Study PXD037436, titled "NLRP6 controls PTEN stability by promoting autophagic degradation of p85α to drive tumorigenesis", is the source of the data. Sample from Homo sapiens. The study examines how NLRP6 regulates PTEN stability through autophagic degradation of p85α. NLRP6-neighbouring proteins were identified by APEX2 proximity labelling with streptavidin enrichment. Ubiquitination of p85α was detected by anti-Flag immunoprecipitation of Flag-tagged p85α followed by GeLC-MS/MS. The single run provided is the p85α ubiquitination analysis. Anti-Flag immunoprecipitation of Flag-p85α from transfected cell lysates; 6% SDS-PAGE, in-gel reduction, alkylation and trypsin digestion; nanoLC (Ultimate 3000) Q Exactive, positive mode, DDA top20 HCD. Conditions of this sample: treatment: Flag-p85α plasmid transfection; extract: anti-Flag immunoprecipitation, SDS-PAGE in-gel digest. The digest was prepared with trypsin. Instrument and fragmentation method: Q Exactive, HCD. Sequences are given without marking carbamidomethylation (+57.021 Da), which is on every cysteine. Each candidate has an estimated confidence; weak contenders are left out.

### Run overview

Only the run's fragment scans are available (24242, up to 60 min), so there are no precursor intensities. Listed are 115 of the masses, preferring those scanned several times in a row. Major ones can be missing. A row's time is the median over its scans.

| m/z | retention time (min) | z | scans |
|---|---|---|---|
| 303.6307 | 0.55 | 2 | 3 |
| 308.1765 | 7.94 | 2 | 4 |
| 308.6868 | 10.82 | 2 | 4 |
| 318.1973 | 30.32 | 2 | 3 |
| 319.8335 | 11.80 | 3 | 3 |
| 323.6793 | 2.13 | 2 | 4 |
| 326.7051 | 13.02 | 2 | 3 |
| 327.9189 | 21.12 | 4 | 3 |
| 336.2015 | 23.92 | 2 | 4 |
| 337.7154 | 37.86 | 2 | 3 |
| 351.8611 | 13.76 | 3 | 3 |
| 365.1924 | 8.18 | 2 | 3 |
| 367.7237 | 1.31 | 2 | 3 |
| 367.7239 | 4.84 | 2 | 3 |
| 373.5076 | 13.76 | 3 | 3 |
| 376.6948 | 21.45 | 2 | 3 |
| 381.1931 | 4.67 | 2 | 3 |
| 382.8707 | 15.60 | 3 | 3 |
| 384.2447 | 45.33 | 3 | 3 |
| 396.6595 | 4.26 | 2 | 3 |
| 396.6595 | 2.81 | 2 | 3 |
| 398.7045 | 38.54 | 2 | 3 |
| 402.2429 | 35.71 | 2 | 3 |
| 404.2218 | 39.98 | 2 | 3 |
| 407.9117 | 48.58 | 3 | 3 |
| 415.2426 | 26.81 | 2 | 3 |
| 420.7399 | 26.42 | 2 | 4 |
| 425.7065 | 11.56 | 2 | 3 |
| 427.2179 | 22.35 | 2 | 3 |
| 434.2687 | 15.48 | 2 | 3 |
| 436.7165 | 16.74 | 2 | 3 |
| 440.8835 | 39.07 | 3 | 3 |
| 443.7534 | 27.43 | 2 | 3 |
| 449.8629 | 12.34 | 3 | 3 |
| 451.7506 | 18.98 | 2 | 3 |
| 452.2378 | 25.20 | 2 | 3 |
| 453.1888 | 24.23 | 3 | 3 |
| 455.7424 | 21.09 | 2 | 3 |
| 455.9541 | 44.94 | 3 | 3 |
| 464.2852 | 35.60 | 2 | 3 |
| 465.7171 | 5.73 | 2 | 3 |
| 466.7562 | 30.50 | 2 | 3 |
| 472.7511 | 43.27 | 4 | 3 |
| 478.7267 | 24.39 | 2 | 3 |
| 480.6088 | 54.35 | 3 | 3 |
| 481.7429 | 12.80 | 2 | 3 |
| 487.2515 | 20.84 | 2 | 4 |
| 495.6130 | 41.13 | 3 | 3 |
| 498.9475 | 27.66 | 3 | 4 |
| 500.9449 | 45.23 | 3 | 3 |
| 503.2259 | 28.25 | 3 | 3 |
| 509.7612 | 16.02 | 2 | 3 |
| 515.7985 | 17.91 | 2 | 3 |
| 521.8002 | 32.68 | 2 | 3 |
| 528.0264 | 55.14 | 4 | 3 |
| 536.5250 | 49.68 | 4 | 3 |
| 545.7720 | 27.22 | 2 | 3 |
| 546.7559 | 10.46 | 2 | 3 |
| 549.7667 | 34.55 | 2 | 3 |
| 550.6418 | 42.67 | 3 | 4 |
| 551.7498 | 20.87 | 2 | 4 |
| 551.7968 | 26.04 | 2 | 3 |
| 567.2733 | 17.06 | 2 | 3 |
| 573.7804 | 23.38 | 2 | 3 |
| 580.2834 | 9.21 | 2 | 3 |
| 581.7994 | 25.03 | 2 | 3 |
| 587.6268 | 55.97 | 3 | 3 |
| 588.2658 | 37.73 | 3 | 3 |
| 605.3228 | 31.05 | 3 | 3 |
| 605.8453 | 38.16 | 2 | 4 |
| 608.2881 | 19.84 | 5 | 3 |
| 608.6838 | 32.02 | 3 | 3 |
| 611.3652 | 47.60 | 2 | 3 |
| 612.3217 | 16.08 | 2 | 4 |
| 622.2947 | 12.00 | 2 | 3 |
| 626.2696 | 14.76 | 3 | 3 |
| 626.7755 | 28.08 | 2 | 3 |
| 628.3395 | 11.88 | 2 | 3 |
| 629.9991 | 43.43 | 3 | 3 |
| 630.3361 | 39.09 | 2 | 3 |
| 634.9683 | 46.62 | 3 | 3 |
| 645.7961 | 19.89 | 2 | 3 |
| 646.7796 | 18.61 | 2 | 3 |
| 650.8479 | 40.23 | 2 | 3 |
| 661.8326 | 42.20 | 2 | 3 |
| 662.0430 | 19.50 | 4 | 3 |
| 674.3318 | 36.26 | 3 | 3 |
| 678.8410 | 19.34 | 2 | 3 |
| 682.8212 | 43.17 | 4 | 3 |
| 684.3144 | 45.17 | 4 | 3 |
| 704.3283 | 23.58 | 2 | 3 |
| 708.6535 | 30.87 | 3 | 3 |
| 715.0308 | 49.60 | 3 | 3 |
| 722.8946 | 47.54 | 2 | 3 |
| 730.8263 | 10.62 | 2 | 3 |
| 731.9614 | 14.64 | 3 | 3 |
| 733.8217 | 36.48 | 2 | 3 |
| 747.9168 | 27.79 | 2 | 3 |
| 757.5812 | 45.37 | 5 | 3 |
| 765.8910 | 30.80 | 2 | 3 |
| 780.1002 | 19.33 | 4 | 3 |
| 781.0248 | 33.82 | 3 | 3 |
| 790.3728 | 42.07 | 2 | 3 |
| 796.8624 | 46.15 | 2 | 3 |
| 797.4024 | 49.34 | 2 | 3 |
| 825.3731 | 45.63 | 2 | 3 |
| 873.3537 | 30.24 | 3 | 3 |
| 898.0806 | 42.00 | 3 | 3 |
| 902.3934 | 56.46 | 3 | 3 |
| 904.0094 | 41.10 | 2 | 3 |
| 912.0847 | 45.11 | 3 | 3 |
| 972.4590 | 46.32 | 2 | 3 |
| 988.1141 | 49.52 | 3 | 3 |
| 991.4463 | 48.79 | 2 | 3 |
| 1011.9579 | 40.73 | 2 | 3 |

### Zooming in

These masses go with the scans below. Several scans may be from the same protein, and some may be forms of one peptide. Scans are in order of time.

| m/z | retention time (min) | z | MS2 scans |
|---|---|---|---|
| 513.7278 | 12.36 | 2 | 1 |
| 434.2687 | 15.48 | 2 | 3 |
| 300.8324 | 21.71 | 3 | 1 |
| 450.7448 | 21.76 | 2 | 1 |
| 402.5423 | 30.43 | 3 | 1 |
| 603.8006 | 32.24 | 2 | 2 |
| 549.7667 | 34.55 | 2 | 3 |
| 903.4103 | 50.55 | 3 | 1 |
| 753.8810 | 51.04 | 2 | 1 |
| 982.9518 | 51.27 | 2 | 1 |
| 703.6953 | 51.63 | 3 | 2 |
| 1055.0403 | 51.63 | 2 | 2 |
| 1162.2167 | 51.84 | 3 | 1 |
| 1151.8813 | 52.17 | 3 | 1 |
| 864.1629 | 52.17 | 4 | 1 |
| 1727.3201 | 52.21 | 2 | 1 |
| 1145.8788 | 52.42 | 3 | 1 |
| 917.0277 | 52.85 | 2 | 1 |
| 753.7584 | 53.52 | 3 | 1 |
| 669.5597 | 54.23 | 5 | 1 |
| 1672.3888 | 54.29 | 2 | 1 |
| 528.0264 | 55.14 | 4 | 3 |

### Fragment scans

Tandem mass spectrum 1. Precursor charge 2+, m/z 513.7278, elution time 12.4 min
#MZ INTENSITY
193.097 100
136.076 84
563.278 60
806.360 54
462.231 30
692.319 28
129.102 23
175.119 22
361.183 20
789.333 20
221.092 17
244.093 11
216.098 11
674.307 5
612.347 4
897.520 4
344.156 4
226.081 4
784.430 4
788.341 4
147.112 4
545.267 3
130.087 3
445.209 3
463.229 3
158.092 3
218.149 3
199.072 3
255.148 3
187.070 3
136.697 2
Peaks accounted for: immonium Y = 136.076, y1-NH3 = 158.092, y1 = 175.119, GE internal = 187.070, a2 = 193.097, NE-CO internal = 216.098, b2 = 221.092, NE-H2O internal = 226.081, NE internal = 244.093, y3-NH3 = 344.156, y3 = 361.183, y4 = 462.231, y5-H2O = 545.267, y5 = 563.278, y6-H2O = 674.307, y6 = 692.319, y7-NH3 = 789.333, y7 = 806.360
Possible peptides:
#1 GYNETTGER	almost certain, 99%
From: Phosphatidylinositol 3-kinase regulatory subunit alpha (PIK3R1, P27986)

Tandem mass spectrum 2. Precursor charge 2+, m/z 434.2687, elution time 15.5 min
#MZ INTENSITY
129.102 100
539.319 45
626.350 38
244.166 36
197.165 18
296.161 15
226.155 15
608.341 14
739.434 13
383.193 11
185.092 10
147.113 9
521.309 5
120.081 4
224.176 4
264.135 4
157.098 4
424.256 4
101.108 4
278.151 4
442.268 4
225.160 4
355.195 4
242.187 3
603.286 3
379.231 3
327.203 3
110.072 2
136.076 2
Peaks accounted for: a1 = 101.108, y1-H2O = 129.102, y1 = 147.113, SP-CO internal = 157.098, SP internal = 185.092, b2-H2O = 224.176, b2-NH3 = 225.160, y2-H2O = 226.155, b2 = 242.187, y2 = 244.166, PPT-H2O internal = 278.151, PPT internal = 296.161, y3-H2O = 327.203, SPPT internal = 383.193, y4-H2O = 424.256, y4 = 442.268, y5-H2O = 521.309, y5 = 539.319, y6-H2O = 608.341, y6 = 626.350, y7 = 739.434
Possible peptides:
#1 KISPPTPK	almost certain, 99%
From: Phosphatidylinositol 3-kinase regulatory subunit alpha (PIK3R1, P27986)

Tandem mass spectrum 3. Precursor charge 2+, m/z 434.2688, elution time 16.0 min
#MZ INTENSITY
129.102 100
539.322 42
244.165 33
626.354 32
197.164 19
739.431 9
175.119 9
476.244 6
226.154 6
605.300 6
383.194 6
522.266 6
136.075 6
Same precursor as scan 2. Shared peaks include scan 2's y2, y5, y6 and y7.
Peaks accounted for: y1-H2O = 129.102, y2-H2O = 226.154, y2 = 244.165, SPPT internal = 383.194, y5 = 539.322, y6 = 626.354, y7 = 739.431
Possible peptides:
#1 KISPPTPK	almost certain, 99%
From: Phosphatidylinositol 3-kinase regulatory subunit alpha (PIK3R1, P27986)

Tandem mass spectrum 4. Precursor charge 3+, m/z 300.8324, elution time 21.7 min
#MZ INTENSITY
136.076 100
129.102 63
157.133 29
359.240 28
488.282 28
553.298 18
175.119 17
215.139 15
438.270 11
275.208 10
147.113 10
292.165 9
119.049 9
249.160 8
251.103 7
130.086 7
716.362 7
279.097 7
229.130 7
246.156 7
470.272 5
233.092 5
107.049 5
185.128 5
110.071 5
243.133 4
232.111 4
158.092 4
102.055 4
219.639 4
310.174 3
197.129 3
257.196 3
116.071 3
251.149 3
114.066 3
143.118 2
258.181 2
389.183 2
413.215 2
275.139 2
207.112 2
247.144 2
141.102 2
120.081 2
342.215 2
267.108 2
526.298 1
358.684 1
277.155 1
Peaks accounted for: y1-H2O = 129.102, y1-NH3 = 130.086, immonium Y = 136.076, y1 = 147.113, a2 = 157.133, b2 = 185.128, y3(2+) = 219.639, YD-CO internal = 251.103, y2-H2O = 257.196, y2-NH3 = 258.181, y2 = 275.208, y4(2+) = 277.155, YD internal = 279.097, YK internal = 292.165, y5(2+) = 358.684, y3 = 438.270, y4 = 553.298, y5 = 716.362
Possible peptides:
#1 ALYDYKK	almost certain, 99%
From: Phosphatidylinositol 3-kinase regulatory subunit alpha (PIK3R1, P27986)

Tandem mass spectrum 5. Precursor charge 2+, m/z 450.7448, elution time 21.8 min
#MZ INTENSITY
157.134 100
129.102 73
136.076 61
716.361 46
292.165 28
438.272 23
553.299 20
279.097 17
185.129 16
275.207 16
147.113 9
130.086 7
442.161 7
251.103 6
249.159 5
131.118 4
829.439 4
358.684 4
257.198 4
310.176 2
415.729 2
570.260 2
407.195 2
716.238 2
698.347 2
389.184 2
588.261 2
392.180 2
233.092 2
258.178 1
The same neutral mass as scan 4, at another charge and at about the same time. Shared peaks include scan 4's b2, y1, y2, y3, y4, y5 and y5(2+).
Peaks accounted for: y1-H2O = 129.102, y1-NH3 = 130.086, immonium Y = 136.076, y1 = 147.113, a2 = 157.134, b2 = 185.129, YD-CO internal = 251.103, y2-H2O = 257.198, y2-NH3 = 258.178, y2 = 275.207, YD internal = 279.097, YK internal = 292.165, y5(2+) = 358.684, LYD internal = 392.180, DYK internal = 407.195, y3 = 438.272, YDY internal = 442.161, y4 = 553.299, YDYK internal = 570.260, y5-H2O = 698.347, y5 = 716.361, y6 = 829.439
Possible peptides:
#1 ALYDYKK	almost certain, 99%
From: Phosphatidylinositol 3-kinase regulatory subunit alpha (PIK3R1, P27986)

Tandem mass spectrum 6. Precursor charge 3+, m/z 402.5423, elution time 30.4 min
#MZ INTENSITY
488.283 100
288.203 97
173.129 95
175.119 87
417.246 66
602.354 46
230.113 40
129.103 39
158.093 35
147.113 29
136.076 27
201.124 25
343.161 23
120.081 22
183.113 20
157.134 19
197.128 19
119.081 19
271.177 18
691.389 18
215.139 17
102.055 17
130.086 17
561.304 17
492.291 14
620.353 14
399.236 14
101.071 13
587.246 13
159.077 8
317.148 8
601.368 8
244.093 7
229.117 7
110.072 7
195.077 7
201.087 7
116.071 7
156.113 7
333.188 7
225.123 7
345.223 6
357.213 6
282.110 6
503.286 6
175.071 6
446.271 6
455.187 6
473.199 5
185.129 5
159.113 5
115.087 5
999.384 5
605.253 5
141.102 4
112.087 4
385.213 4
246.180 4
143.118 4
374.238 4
Peaks accounted for: immonium Q = 101.071, immonium E = 102.055, immonium R-NH3 = 112.087, LA-CO internal = 157.134, y1-NH3 = 158.093, SS internal = 175.071, y1 = 175.119, LA internal = 185.129, AE internal = 201.087, b2 = 230.113, y2-NH3 = 271.177, y2 = 288.203, b3 = 317.148, y3-H2O = 399.236, y3 = 417.246, b5-H2O = 473.199, y4 = 488.283, b6-H2O = 587.246, y5 = 601.368, b6 = 605.253
Possible peptides:
#1 TQSSSNLAELR	almost certain, 99%
From: Phosphatidylinositol 3-kinase regulatory subunit alpha (PIK3R1, P27986)

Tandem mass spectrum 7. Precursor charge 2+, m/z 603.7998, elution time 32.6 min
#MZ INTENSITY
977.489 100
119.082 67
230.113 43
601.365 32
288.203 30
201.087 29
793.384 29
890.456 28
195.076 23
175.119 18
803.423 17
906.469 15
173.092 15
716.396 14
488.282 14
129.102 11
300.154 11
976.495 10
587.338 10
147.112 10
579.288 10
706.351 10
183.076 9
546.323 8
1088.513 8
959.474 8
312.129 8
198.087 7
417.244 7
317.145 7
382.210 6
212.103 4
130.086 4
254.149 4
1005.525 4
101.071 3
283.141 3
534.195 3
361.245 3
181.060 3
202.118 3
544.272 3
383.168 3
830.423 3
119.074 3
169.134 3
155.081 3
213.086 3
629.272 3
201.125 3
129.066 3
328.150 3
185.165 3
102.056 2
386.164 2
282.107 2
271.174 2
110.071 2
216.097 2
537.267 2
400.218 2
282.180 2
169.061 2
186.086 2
Compared with scan 6, this peptide measures about 0.98 Da heavier. The peaks in common include that scan's b2, b3, y1, y2, y3, y4 and y5.
Peaks accounted for: immonium Q = 101.071, immonium E = 102.056, AE-CO internal = 173.092, y1 = 175.119, AE-H2O internal = 183.076, QS-H2O internal = 198.087, AE internal = 201.087, a2 = 202.118, b2-H2O = 212.103, b2-NH3 = 213.086, QS internal = 216.097, b2 = 230.113, y2-NH3 = 271.174, y2 = 288.203, N[Deamidated]LA internal = 300.154, b3 = 317.145, b4-H2O = 386.164, y3-NH3 = 400.218, y3 = 417.244, y4 = 488.282, y10-H2O(2+) = 544.272, y5 = 601.365, y6 = 716.396, y7 = 803.423, y8 = 890.456, y9-H2O = 959.474, y9 = 977.489, y10-NH3 = 1088.513
Possible peptides:
#1 TQSSSN[Deamidated]LAELR	almost certain, 99%
From: Phosphatidylinositol 3-kinase regulatory subunit alpha (PIK3R1, P27986)

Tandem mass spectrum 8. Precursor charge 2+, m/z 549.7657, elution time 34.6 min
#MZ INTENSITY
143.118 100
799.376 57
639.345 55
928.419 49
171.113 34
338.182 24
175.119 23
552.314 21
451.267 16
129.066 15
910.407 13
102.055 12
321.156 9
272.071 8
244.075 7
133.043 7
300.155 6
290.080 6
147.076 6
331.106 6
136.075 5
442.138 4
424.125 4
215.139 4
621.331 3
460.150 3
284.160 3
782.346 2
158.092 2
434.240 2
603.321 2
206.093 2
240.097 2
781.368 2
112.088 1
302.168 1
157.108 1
Peaks accounted for: immonium E = 102.055, immonium R-NH3 = 112.088, immonium C(cam) = 133.043, immonium Y = 136.075, a2 = 143.118, y1-H2O = 157.108, y1-NH3 = 158.092, b2 = 171.113, y1 = 175.119, TL internal = 215.139, EC-H2O internal = 272.071, STL-H2O internal = 284.160, EC internal = 290.080, b3 = 300.155, STL internal = 302.168, y2-NH3 = 321.156, y2 = 338.182, y3-NH3 = 434.240, y3 = 451.267, y4 = 552.314, y5-H2O = 621.331, y5 = 639.345, y6-H2O = 781.368, y6-NH3 = 782.346, y6 = 799.376, y7-H2O = 910.407, y7 = 928.419
Possible peptides:
#1 GLECSTLYR	almost certain, 99%
From: Phosphatidylinositol 3-kinase regulatory subunit alpha (PIK3R1, P27986)

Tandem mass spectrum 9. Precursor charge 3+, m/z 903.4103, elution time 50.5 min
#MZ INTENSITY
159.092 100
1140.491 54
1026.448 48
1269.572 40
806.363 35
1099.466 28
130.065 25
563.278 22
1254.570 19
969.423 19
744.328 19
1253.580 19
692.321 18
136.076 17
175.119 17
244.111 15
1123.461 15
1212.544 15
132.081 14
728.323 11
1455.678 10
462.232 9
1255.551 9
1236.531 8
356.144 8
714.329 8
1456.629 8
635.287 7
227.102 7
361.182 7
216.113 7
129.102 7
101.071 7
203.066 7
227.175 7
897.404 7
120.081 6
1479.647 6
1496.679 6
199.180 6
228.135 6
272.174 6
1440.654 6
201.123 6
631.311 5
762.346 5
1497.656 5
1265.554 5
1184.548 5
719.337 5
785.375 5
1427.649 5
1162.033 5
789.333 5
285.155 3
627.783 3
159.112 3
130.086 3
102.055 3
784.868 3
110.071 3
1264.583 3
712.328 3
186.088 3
Compared with scan 1, this peptide measures about 1681.77 Da heavier. Shared peaks include that scan's y1, y3, y4, y5, y6 and y7.
Peaks accounted for: immonium Q = 101.071, immonium E = 102.055, immonium Y = 136.076, immonium W = 159.092, y1 = 175.119, GQ internal = 186.088, b2 = 203.066, PE internal = 227.102, LN internal = 228.135, LNG internal = 285.155, PEE internal = 356.144, y3 = 361.182, y4 = 462.232, y5 = 563.278, b12(2+) = 635.287, y6 = 692.321, PEEIGW internal = 712.328, b13(2+) = 728.323, b7 = 744.328, b14(2+) = 784.868, b14(2+) 13C = 785.375, y7-NH3 = 789.333, y7 = 806.363, parent-H2O(3+) = 897.404, y8 = 969.423, y9 = 1026.448, b10 = 1099.466, y10-NH3 = 1123.461, y10 = 1140.491, a11 = 1184.548, b11 = 1212.544, y11 = 1253.580, b12 = 1269.572, y13-NH3 = 1479.647, y13 = 1496.679
Possible peptides:
#1 SDGQEARPEEIGWLNGYNETTGER	almost certain, 99%
From: Phosphatidylinositol 3-kinase regulatory subunit alpha (PIK3R1, P27986)

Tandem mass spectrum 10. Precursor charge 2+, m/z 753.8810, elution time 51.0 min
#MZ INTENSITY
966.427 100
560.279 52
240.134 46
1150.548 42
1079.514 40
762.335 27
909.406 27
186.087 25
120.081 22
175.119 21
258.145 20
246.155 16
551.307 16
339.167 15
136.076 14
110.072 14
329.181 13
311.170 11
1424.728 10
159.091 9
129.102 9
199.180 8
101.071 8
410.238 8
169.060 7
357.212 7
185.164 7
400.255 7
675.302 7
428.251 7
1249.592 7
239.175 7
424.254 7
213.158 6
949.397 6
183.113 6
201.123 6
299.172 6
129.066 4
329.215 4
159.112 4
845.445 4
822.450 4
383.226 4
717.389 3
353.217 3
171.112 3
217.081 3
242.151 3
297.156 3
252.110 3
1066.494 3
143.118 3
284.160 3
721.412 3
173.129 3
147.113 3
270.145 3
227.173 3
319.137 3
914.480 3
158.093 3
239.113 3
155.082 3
Peaks accounted for: immonium Q = 101.071, immonium F = 120.081, VA-CO internal = 143.118, y1-NH3 = 158.093, VA internal = 171.112, SL-CO internal = 173.129, y1 = 175.119, SL-H2O internal = 183.113, LV-CO internal = 185.164, GQ internal = 186.087, SL internal = 201.123, LV internal = 213.158, b3-H2O = 240.134, ALG internal = 242.151, y2 = 246.155, b3 = 258.145, b4 = 357.212, a5 = 400.255, b5-H2O = 410.238, b5 = 428.251, y5 = 560.279, y6 = 675.302, y7 = 762.335, y8 = 909.406, y9-NH3 = 949.397, y9 = 966.427, y10 = 1079.514, y11 = 1150.548
Possible peptides:
#1 GSLVALGFSDGQEAR	almost certain, 99%
From: Phosphatidylinositol 3-kinase regulatory subunit alpha (PIK3R1, P27986)

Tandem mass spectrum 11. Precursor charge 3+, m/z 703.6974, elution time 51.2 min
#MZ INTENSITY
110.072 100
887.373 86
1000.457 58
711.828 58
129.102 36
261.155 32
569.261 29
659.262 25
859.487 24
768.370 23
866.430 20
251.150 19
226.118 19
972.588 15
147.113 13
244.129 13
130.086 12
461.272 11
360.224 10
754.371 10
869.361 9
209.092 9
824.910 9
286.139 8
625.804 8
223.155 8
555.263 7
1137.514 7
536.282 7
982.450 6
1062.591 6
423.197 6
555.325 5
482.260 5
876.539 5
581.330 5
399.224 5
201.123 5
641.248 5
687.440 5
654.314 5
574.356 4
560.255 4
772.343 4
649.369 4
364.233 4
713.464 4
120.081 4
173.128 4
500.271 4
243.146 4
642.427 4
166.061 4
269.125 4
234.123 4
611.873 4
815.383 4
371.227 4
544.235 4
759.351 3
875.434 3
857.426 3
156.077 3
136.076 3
Peaks accounted for: immonium H = 110.072, y1-H2O = 129.102, y1-NH3 = 130.086, y1 = 147.113, TV-CO internal = 173.128, TV internal = 201.123, LH-CO internal = 223.155, y2-H2O = 243.146, y2-NH3 = 244.129, LH internal = 251.150, y2 = 261.155, b2-NH3 = 269.125, LGD internal = 286.139, y3 = 360.224, LHL internal = 364.233, LGDI internal = 399.224, HLGD internal = 423.197, y4 = 461.272, b4 = 544.235, b9-H2O(2+) = 560.255, b9(2+) = 569.261, y5 = 574.356, b10(2+) = 625.804, b5-H2O = 641.248, b11(2+) = 654.314, b5 = 659.262, y6 = 687.440, b12(2+) = 711.828, b13(2+) = 768.370, b6 = 772.343, b14(2+) = 824.910, y8 = 859.487, b15-H2O(2+) = 866.430, b7-H2O = 869.361, b15(2+) = 875.434, b7 = 887.373, b8-H2O = 982.450, b8 = 1000.457, b9 = 1137.514
Possible peptides:
#1 EREEDIDLHLGDILTVNK	almost certain, 99%
From: Phosphatidylinositol 3-kinase regulatory subunit alpha (PIK3R1, P27986)

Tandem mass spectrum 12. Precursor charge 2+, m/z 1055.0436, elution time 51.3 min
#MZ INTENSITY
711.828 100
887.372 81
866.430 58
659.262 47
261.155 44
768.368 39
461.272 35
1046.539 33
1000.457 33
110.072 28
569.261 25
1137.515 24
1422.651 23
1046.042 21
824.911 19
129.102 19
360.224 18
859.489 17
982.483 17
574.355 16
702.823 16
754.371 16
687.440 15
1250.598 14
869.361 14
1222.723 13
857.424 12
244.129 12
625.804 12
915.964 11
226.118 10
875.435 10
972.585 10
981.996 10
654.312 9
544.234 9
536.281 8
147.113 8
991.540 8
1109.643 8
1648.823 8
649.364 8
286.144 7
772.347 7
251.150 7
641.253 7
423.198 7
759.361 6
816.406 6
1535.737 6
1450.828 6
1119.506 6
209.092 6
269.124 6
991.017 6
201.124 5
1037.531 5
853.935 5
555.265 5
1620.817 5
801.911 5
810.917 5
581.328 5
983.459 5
Same neutral mass as scan 11, at another charge and at about the same time. Recurring here: that scan's b15(2+), y1, y2, y3, y4, y5, y6 and y8.
Peaks accounted for: immonium H = 110.072, y1-H2O = 129.102, y1 = 147.113, TV internal = 201.124, y2-NH3 = 244.129, LH internal = 251.150, y2 = 261.155, b2-NH3 = 269.124, y3 = 360.224, HLGD internal = 423.198, y4 = 461.272, b4 = 544.234, b9(2+) = 569.261, y5 = 574.355, b10(2+) = 625.804, b5-H2O = 641.253, b11(2+) = 654.312, b5 = 659.262, y6 = 687.440, b12-H2O(2+) = 702.823, b12(2+) = 711.828, b13-H2O(2+) = 759.361, b13(2+) = 768.368, b6 = 772.347, b14-NH3(2+) = 816.406, b14(2+) = 824.911, y8 = 859.489, b15-H2O(2+) = 866.430, b7-H2O = 869.361, b15(2+) = 875.435, b7 = 887.372, b16-H2O(2+) = 915.964, b17(2+) = 981.996, b8 = 1000.457, parent-H2O(2+) = 1046.042, parent-NH3(2+) = 1046.539, b9-H2O = 1119.506, b9 = 1137.515, y11 = 1222.723, b10 = 1250.598, b12 = 1422.651, y13 = 1450.828, b13 = 1535.737, a14 = 1620.817, b14 = 1648.823
Possible peptides:
#1 EREEDIDLHLGDILTVNK	almost certain, 99%
From: Phosphatidylinositol 3-kinase regulatory subunit alpha (PIK3R1, P27986)

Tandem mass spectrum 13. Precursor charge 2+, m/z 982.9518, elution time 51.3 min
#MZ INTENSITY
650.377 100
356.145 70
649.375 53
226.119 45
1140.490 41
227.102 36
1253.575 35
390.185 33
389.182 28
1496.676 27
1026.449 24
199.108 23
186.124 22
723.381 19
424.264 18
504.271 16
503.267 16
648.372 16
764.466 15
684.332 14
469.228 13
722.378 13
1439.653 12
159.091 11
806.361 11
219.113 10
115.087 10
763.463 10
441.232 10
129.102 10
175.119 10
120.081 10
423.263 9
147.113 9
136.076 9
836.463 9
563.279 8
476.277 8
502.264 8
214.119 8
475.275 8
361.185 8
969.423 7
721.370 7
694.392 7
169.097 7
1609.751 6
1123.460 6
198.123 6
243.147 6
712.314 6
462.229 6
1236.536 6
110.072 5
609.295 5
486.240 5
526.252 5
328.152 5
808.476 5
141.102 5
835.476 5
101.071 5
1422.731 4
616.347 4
Relative to scan 9, the neutral mass is about 743.32 Da lighter. The peaks in common include scan 9's y4, y5, y7, y8, y9, y10, y11 and y13. Moved by the same mass: scan 9's b10 to 356.145 (b3 here), b11 to 469.228 (b4 here), b12 to 526.252 (b5 here).
Peaks accounted for: immonium Y = 136.076, immonium W = 159.091, y1 = 175.119, a2 = 199.108, b2 = 227.102, a3 = 328.152, b3 = 356.145, y3 = 361.185, a4 = 441.232, y4 = 462.229, b4 = 469.228, b5 = 526.252, y5 = 563.279, y7 = 806.361, y8 = 969.423, y9 = 1026.449, y10-NH3 = 1123.460, y10 = 1140.490, y11-NH3 = 1236.536, y11 = 1253.575, y12 = 1439.653, y13 = 1496.676, y14 = 1609.751
Possible peptides:
#1 PEEIGWLNGYNETTGER	almost certain, 99%
From: Phosphatidylinositol 3-kinase regulatory subunit alpha (PIK3R1, P27986)

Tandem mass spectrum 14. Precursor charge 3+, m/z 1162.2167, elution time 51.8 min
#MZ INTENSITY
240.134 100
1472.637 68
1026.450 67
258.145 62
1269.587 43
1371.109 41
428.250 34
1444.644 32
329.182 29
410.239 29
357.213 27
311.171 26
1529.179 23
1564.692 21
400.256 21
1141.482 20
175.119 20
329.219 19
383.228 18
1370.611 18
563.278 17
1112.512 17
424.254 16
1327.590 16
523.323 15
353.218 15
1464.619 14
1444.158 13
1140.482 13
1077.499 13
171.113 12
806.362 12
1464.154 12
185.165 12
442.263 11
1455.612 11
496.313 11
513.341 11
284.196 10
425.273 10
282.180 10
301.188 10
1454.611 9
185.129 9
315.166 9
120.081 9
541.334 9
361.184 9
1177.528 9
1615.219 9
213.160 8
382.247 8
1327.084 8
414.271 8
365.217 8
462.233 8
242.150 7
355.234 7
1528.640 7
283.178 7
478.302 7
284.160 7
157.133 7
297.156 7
Compared with scan 9, the neutral mass is about 776.42 Da heavier. The peaks in common include that scan's y1, y3, y4, y5, y7, y9 and y10.
Peaks accounted for: immonium F = 120.081, AL-CO internal = 157.133, VA internal = 171.113, y1 = 175.119, AL internal = 185.129, LV-CO internal = 185.165, LV internal = 213.160, b3-H2O = 240.134, ALG internal = 242.150, b3 = 258.145, LVA internal = 284.196, a4 = 329.219, b4 = 357.213, y3 = 361.184, a5 = 400.256, b5-H2O = 410.239, b5 = 428.250, y4 = 462.233, a6 = 513.341, b6-H2O = 523.323, b6 = 541.334, y5 = 563.278, y7 = 806.362, y9 = 1026.450, y19(2+) = 1112.512, y10 = 1140.482, y22(2+) = 1269.587, y23(2+) = 1327.084, y23(2+) 13C = 1327.590, y24(2+) = 1370.611, y24(2+) 13C = 1371.109, y25(2+) = 1444.158, y12-NH3 = 1454.611, y12-NH3 13C = 1455.612, y26-NH3(2+) = 1464.154, y26(2+) = 1472.637, y13 = 1528.640, y27(2+) = 1529.179, y28(2+) = 1564.692
Possible peptides:
#1 GSLVALGFSDGQEARPEEIGW[Dioxidation]LNGYNETTGER	highly likely, 85%
From: Phosphatidylinositol 3-kinase regulatory subunit alpha (PIK3R1, P27986)

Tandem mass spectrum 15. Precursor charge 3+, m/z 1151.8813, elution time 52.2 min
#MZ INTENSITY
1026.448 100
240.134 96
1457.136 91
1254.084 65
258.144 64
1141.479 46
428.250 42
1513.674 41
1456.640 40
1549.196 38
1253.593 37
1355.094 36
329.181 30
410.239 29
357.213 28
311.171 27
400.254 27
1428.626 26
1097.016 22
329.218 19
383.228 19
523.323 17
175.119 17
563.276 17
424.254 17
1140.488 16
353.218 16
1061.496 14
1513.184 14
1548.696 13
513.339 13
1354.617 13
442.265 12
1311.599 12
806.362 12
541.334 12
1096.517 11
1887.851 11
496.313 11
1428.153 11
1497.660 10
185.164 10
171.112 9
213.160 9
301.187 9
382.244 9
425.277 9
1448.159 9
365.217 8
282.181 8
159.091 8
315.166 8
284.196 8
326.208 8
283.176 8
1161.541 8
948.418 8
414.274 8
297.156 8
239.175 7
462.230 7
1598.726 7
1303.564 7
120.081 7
Against scan 14, the neutral mass is about 31.01 Da lighter. The peaks in common include scan 14's b4, b5, b6, y1, y4, y5, y7 and y9. Shifted by that mass, divided by the ion's charge: scan 14's y13 to 1497.660, y19(2+) to 1097.016, y22(2+) to 1254.084, y23(2+) to 1311.599, y24(2+) to 1355.094.
Peaks accounted for: immonium F = 120.081, immonium W = 159.091, VA internal = 171.112, y1 = 175.119, LV-CO internal = 185.164, LV internal = 213.160, b3-H2O = 240.134, b3 = 258.144, LVA internal = 284.196, a4 = 329.218, b4 = 357.213, a5 = 400.254, b5-H2O = 410.239, b5 = 428.250, y4 = 462.230, a6 = 513.339, b6-H2O = 523.323, b6 = 541.334, y5 = 563.276, y7 = 806.362, y9 = 1026.448, y18(2+) = 1061.496, y19(2+) = 1097.016, y10 = 1141.479, y20(2+) = 1161.541, y22(2+) = 1254.084, y23(2+) = 1311.599, y24(2+) = 1355.094, y25(2+) = 1428.626, y26-H2O(2+) = 1448.159, y26(2+) = 1457.136, y13 = 1497.660, y27(2+) = 1513.674, y28(2+) = 1549.196, y29(2+) = 1598.726
Possible peptides:
#1 GSLVALGFSDGQEARPEEIGWLN[Deamidated]GYNETTGER	highly likely, 85%
From: Phosphatidylinositol 3-kinase regulatory subunit alpha (PIK3R1, P27986)

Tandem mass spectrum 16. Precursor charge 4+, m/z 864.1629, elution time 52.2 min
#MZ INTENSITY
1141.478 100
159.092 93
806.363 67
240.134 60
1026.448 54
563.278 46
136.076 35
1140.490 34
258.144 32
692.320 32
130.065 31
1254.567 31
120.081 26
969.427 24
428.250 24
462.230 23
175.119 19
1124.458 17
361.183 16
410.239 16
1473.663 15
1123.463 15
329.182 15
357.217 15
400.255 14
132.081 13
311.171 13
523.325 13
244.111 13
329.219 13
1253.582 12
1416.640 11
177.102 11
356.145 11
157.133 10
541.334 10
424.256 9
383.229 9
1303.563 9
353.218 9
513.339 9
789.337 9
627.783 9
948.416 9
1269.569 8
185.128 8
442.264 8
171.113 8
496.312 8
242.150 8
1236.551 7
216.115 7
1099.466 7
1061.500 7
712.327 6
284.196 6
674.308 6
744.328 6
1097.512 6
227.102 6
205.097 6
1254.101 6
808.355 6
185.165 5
Same neutral mass as scan 15, in a different charge state and at about the same time. Recurring here: scan 15's b6, y1, y4, y5, y7, y9, y10 and y18(2+).
Peaks accounted for: immonium F = 120.081, immonium Y = 136.076, AL-CO internal = 157.133, immonium W = 159.092, VA internal = 171.113, y1 = 175.119, GF-CO internal = 177.102, AL internal = 185.128, GF internal = 205.097, PE internal = 227.102, b3-H2O = 240.134, ALG internal = 242.150, b3 = 258.144, LVA internal = 284.196, a4 = 329.219, PEE internal = 356.145, b4 = 357.217, y3 = 361.183, a5 = 400.255, b5-H2O = 410.239, b5 = 428.250, y4 = 462.230, a6 = 513.339, b6-H2O = 523.325, b6 = 541.334, y5 = 563.278, y11(2+) = 627.783, y6-H2O = 674.308, y6 = 692.320, PEEIGW internal = 712.327, y7-NH3 = 789.337, y7 = 806.363, y8 = 969.427, y9 = 1026.448, y18(2+) = 1061.500, y10-H2O = 1123.463, y10-NH3 = 1124.458, y10 = 1141.478, y11-H2O = 1236.551, y11 = 1254.567
Possible peptides:
#1 GSLVALGFSDGQEARPEEIGWLN[Deamidated]GYNETTGER	more likely than not, 75%
#2 GSLVALGFSDGQEARPEEIGWLNGYNETTGER isolated at M+1	less likely, 5%
From: Phosphatidylinositol 3-kinase regulatory subunit alpha (PIK3R1, P27986)

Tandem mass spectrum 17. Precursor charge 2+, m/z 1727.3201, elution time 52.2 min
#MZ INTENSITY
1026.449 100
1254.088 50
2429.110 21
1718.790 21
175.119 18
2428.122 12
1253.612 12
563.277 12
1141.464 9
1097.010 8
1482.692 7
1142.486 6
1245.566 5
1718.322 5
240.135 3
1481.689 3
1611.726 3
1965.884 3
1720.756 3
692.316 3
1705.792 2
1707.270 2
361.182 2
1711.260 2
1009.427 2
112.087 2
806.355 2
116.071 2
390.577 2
The same neutral mass as scan 15, at another charge and at about the same time. Shared peaks include scan 15's y1, y5, y7, y9, y10, y19(2+) and y22(2+).
Peaks accounted for: immonium R-NH3 = 112.087, y1 = 175.119, b3-H2O = 240.135, y3 = 361.182, y5 = 563.277, y6 = 692.316, y7 = 806.355, y9-NH3 = 1009.427, y9 = 1026.449, y19(2+) = 1097.010, y10 = 1141.464, y22-NH3(2+) = 1245.566, y22(2+) = 1254.088, parent-H2O(2+) = 1718.322, parent-NH3(2+) = 1718.790, y17 = 1965.884
Possible peptides:
#1 GSLVALGFSDGQEARPEEIGWLN[Deamidated]GYNETTGER	highly likely, 90%
From: Phosphatidylinositol 3-kinase regulatory subunit alpha (PIK3R1, P27986)

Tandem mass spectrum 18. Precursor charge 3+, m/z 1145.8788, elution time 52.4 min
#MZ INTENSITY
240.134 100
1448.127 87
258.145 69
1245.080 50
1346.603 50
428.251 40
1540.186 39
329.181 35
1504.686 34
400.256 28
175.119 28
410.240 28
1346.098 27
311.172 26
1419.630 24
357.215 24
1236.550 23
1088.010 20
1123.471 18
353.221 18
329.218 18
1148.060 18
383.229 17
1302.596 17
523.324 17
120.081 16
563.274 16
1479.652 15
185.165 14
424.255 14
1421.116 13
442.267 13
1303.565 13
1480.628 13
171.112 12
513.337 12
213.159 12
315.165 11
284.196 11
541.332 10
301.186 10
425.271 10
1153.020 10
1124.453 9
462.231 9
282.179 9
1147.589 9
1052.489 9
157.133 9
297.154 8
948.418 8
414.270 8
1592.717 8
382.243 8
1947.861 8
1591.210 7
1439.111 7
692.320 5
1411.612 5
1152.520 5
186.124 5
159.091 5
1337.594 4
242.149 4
Peaks accounted for: immonium F = 120.081, immonium W = 159.091, VA internal = 171.112, y1 = 175.119, LV-CO internal = 185.165, LV internal = 213.159, b3-H2O = 240.134, ALG internal = 242.149, b3 = 258.145, LVA internal = 284.196, a4 = 329.218, b4 = 357.215, a5 = 400.256, b5-H2O = 410.240, b5 = 428.251, y4 = 462.231, a6 = 513.337, b6-H2O = 523.324, b6 = 541.332, y5 = 563.274, y6 = 692.320, y18(2+) = 1052.489, y19(2+) = 1088.010, y10 = 1123.471, b22-H2O(2+) = 1148.060, y20(2+) = 1152.520, y20(2+) 13C = 1153.020, y11 = 1236.550, y22(2+) = 1245.080, y23(2+) = 1302.596, y24-NH3(2+) = 1337.594, y24(2+) = 1346.098, y24(2+) 13C = 1346.603, y25(2+) = 1419.630, y26(2+) = 1448.127, y13 = 1479.652, y27(2+) = 1504.686, y28(2+) = 1540.186, y14 = 1592.717, y17 = 1947.861
Possible peptides:
#1 GSLVALGFSDGQEARPEEIGWLN[Ammonia-loss]GYNETTGER	less likely, 35%
#2 GSLVALGFSDGQEARPEEIGWLNGYN[Ammonia-loss]ETTGER	less likely, 35%
From: Phosphatidylinositol 3-kinase regulatory subunit alpha (PIK3R1, P27986), if the peptide is right

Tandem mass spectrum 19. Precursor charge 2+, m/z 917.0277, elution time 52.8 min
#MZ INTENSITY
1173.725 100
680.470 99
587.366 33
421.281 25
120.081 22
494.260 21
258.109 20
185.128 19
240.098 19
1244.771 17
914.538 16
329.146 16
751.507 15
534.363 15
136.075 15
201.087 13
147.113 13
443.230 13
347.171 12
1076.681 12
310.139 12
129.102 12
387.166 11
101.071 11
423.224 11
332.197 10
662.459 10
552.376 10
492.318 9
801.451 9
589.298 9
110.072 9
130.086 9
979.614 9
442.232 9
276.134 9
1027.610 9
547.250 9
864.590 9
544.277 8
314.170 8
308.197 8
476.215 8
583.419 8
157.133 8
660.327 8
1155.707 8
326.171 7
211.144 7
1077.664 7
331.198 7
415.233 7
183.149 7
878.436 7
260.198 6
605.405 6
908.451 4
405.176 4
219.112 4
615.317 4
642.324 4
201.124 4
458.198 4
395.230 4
Peaks accounted for: immonium Q = 101.071, immonium F = 120.081, y1-H2O = 129.102, y1-NH3 = 130.086, y1 = 147.113, a2 = 157.133, PL-CO internal = 183.149, b2 = 185.128, AE internal = 201.087, PL internal = 211.144, FA internal = 219.112, EQ-H2O internal = 240.098, EQ internal = 258.109, y2 = 260.198, QF internal = 276.134, PPL internal = 308.197, PPD internal = 310.139, b3 = 314.170, PDI internal = 326.171, AEQ internal = 329.146, QFA internal = 347.171, EQF-H2O internal = 387.166, EQF internal = 405.176, PPLL internal = 421.281, PPDI internal = 423.224, b4 = 442.232, AEQF internal = 476.215, PPDIA internal = 494.260, PPLLI internal = 534.363, y5 = 583.419, y11(2+) = 587.366, b5 = 589.298, b6-H2O = 642.324, b6 = 660.327, y6 = 680.470, y7 = 751.507, y8 = 864.590, y9 = 979.614, y10 = 1076.681, y11-H2O = 1155.707, y11 = 1173.725, y12 = 1244.771
Possible peptides:
#1 LAEQFAPPDIAPPLLIK	almost certain, 99%
From: Phosphatidylinositol 3-kinase regulatory subunit alpha (PIK3R1, P27986)

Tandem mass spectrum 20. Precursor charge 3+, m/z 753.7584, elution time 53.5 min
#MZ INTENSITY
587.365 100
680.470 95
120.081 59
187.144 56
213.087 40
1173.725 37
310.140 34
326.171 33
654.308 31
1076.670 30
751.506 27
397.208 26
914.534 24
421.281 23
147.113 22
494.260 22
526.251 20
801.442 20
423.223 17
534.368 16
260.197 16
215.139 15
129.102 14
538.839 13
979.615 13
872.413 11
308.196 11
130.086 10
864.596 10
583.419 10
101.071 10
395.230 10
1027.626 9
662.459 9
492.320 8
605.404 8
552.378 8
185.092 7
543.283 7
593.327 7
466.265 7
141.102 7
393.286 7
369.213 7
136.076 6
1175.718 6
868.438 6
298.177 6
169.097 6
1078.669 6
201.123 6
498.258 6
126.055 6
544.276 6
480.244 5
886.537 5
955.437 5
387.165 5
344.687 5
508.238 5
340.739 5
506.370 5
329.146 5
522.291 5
Relative to scan 19, this peptide measures about 426.21 Da heavier. Shared peaks include scan 19's y5, y6, y7, y8, y9, y10, y11 and y11(2+). Moved by the same mass: scan 19's b4 to 868.438 (b8 here).
Peaks accounted for: immonium Q = 101.071, immonium F = 120.081, y1-H2O = 129.102, y1-NH3 = 130.086, AP-CO internal = 141.102, y1 = 147.113, AP internal = 169.097, PD-CO internal = 185.092, y3(2+) = 187.144, PD internal = 213.087, b2 = 215.139, y2 = 260.197, PPL internal = 308.196, PPD internal = 310.140, LPD internal = 326.171, AEQ internal = 329.146, y6(2+) = 340.739, PDLA internal = 397.208, PPLL internal = 421.281, PPDI internal = 423.223, PPDIA internal = 494.260, b5-H2O = 522.291, PDLAE internal = 526.251, PPLLI internal = 534.368, y10(2+) = 538.839, y5 = 583.419, y11(2+) = 587.365, b6-H2O = 593.327, PDLAEQ internal = 654.308, y6 = 680.470, y7 = 751.506, y8 = 864.596, b8 = 868.438, y9 = 979.615, y10 = 1076.670, y11 = 1173.725
Possible peptides:
#1 TLPDLAEQFAPPDIAPPLLIK	almost certain, 99%
From: Phosphatidylinositol 3-kinase regulatory subunit alpha (PIK3R1, P27986)

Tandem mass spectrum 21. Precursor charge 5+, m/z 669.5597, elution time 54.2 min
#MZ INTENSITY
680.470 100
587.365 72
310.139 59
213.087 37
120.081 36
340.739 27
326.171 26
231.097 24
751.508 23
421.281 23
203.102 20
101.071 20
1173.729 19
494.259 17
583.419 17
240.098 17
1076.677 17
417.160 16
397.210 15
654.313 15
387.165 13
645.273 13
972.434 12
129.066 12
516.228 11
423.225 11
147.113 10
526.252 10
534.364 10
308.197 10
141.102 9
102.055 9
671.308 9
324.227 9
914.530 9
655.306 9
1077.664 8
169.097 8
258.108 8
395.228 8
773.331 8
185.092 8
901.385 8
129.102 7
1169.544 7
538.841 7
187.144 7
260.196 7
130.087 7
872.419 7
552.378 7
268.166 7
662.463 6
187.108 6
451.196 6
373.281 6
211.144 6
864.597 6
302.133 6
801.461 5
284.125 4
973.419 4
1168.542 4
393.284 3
Compared with scan 20, this peptide measures about 1084.51 Da heavier. The peaks in common include that scan's y6, y6(2+), y7, y8, y10, y10(2+), y11 and y11(2+).
Peaks accounted for: immonium Q = 101.071, immonium E = 102.055, immonium F = 120.081, y1-H2O = 129.102, y1-NH3 = 130.087, AP-CO internal = 141.102, y1 = 147.113, AP internal = 169.097, y3(2+) = 187.144, a2 = 203.102, LP internal = 211.144, b2-H2O = 213.087, b2 = 231.097, EQ-H2O internal = 240.098, EQ internal = 258.108, y2 = 260.196, b3-H2O = 284.125, b3 = 302.133, PPL internal = 308.197, PPD internal = 310.139, PLL internal = 324.227, LPD internal = 326.171, y6(2+) = 340.739, y3 = 373.281, PDLA internal = 397.210, b4 = 417.160, PPLL internal = 421.281, PPDI internal = 423.225, PPDIA internal = 494.259, b5 = 516.228, PDLAE internal = 526.252, PPLLI internal = 534.364, y10(2+) = 538.841, y5 = 583.419, y11(2+) = 587.365, b6 = 645.273, PDLAEQ internal = 654.313, y6 = 680.470, y7 = 751.508, b7 = 773.331, y8 = 864.597, b8 = 901.385, b9 = 972.434, y10 = 1076.677, b11-H2O = 1168.542, b11-NH3 = 1169.544, y11 = 1173.729
Possible peptides:
#1 TEADVEQQALTLPDLAEQFAPPDIAPPLLIK	almost certain, 99%
From: Phosphatidylinositol 3-kinase regulatory subunit alpha (PIK3R1, P27986)

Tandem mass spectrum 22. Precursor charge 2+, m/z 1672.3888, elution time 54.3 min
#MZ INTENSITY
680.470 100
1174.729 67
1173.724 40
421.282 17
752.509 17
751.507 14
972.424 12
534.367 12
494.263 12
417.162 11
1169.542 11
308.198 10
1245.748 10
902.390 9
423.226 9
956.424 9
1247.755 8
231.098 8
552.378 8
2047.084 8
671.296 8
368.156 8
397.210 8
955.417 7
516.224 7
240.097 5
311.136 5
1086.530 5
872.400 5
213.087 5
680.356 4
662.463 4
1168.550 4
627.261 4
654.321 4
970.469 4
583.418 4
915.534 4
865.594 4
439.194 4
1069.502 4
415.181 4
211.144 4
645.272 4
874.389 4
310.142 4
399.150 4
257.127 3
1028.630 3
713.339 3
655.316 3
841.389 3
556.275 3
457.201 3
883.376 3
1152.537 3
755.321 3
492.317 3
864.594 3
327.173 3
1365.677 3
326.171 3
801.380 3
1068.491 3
Same neutral mass as scan 21, at another charge and at about the same time. Shared peaks include scan 21's b4, b6, b9, y5, y6, y7, y8 and y11.
Peaks accounted for: LP internal = 211.144, b2-H2O = 213.087, b2 = 231.098, QQ internal = 257.127, PPL internal = 308.198, PPD internal = 310.142, LPD internal = 326.171, PDLA internal = 397.210, b4-H2O = 399.150, EADV internal = 415.181, b4 = 417.162, PPLL internal = 421.282, PPDI internal = 423.226, EQQA internal = 457.201, PPDIA internal = 494.263, PPLLI internal = 534.367, y5 = 583.418, b6-H2O = 627.261, b6 = 645.272, y6 = 680.470, y7 = 751.507, b7-H2O = 755.321, y8 = 864.594, b8-H2O = 883.376, b9 = 972.424, b10-NH3 = 1068.491, b10-NH3 13C = 1069.502, b11-H2O = 1168.550, b11-NH3 = 1169.542, y11 = 1173.724
Possible peptides:
#1 TEADVEQQALTLPDLAEQFAPPDIAPPLLIK	highly likely, 90%
From: Phosphatidylinositol 3-kinase regulatory subunit alpha (PIK3R1, P27986)

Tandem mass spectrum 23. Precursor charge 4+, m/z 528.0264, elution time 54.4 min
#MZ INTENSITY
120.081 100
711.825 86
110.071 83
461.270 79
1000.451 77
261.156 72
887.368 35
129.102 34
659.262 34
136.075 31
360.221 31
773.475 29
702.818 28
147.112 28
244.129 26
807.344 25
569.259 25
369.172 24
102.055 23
Same neutral mass as scan 12, at another charge, but 3 min later. Recurring here: scan 12's b7, b8, b9(2+), b12(2+), y1, y2, y3 and y4.
Peaks accounted for: a1 = 102.055, immonium H = 110.071, y1-H2O = 129.102, y1 = 147.112, y2-NH3 = 244.129, y2 = 261.156, y3 = 360.221, y4 = 461.270, b9(2+) = 569.259, b5 = 659.262, b12-H2O(2+) = 702.818, b12(2+) = 711.825, b7 = 887.368, b8 = 1000.451
Possible peptides:
#1 EREEDIDLHLGDILTVNK	almost certain, 99%
From: Phosphatidylinositol 3-kinase regulatory subunit alpha (PIK3R1, P27986)

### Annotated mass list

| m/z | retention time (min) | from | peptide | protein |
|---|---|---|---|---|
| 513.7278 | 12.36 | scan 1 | GYNETTGER | PIK3R1 |
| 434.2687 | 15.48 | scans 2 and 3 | KISPPTPK | PIK3R1 |
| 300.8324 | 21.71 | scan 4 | ALYDYKK | PIK3R1 |
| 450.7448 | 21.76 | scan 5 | ALYDYKK | PIK3R1 |
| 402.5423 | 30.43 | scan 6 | TQSSSNLAELR | PIK3R1 |
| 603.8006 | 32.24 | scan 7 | TQSSSN[Deamidated]LAELR | PIK3R1 |
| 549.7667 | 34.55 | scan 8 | GLECSTLYR | PIK3R1 |
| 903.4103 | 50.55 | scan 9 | SDGQEARPEEIGWLNGYNETTGER | PIK3R1 |
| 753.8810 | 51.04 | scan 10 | GSLVALGFSDGQEAR | PIK3R1 |
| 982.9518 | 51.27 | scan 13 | PEEIGWLNGYNETTGER | PIK3R1 |
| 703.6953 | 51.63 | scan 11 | EREEDIDLHLGDILTVNK | PIK3R1 |
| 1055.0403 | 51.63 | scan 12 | EREEDIDLHLGDILTVNK | PIK3R1 |
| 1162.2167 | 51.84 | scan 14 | GSLVALGFSDGQEARPEEIGW[Dioxidation]LNGYNETTGER | PIK3R1 |
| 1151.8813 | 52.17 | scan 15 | GSLVALGFSDGQEARPEEIGWLN[Deamidated]GYNETTGER | PIK3R1 |
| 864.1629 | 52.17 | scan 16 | GSLVALGFSDGQEARPEEIGWLN[Deamidated]GYNETTGER (uncertain) | PIK3R1 |
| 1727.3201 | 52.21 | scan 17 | GSLVALGFSDGQEARPEEIGWLN[Deamidated]GYNETTGER | PIK3R1 |
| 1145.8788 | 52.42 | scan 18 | GSLVALGFSDGQEARPEEIGWLN[Ammonia-loss]GYNETTGER (only a guess) | PIK3R1, if the peptide is right |
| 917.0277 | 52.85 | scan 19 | LAEQFAPPDIAPPLLIK | PIK3R1 |
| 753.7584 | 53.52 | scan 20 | TLPDLAEQFAPPDIAPPLLIK | PIK3R1 |
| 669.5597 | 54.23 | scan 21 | TEADVEQQALTLPDLAEQFAPPDIAPPLLIK | PIK3R1 |
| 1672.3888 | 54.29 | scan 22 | TEADVEQQALTLPDLAEQFAPPDIAPPLLIK | PIK3R1 |
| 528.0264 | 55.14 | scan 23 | EREEDIDLHLGDILTVNK | PIK3R1 |

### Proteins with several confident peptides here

- Scans 1, 2, 3, 4, 5, 6, 7, 8, 9, 10, 11, 12, 13, 14, 15, 16, 17, 19, 20, 21, 22 and 23: 13 peptides of Phosphatidylinositol 3-kinase regulatory subunit alpha (PIK3R1, P27986). These scans cover residues 10-66, 81-88, 104-134 and 143-162 of its 724 residues. Scan 18 may belong here too.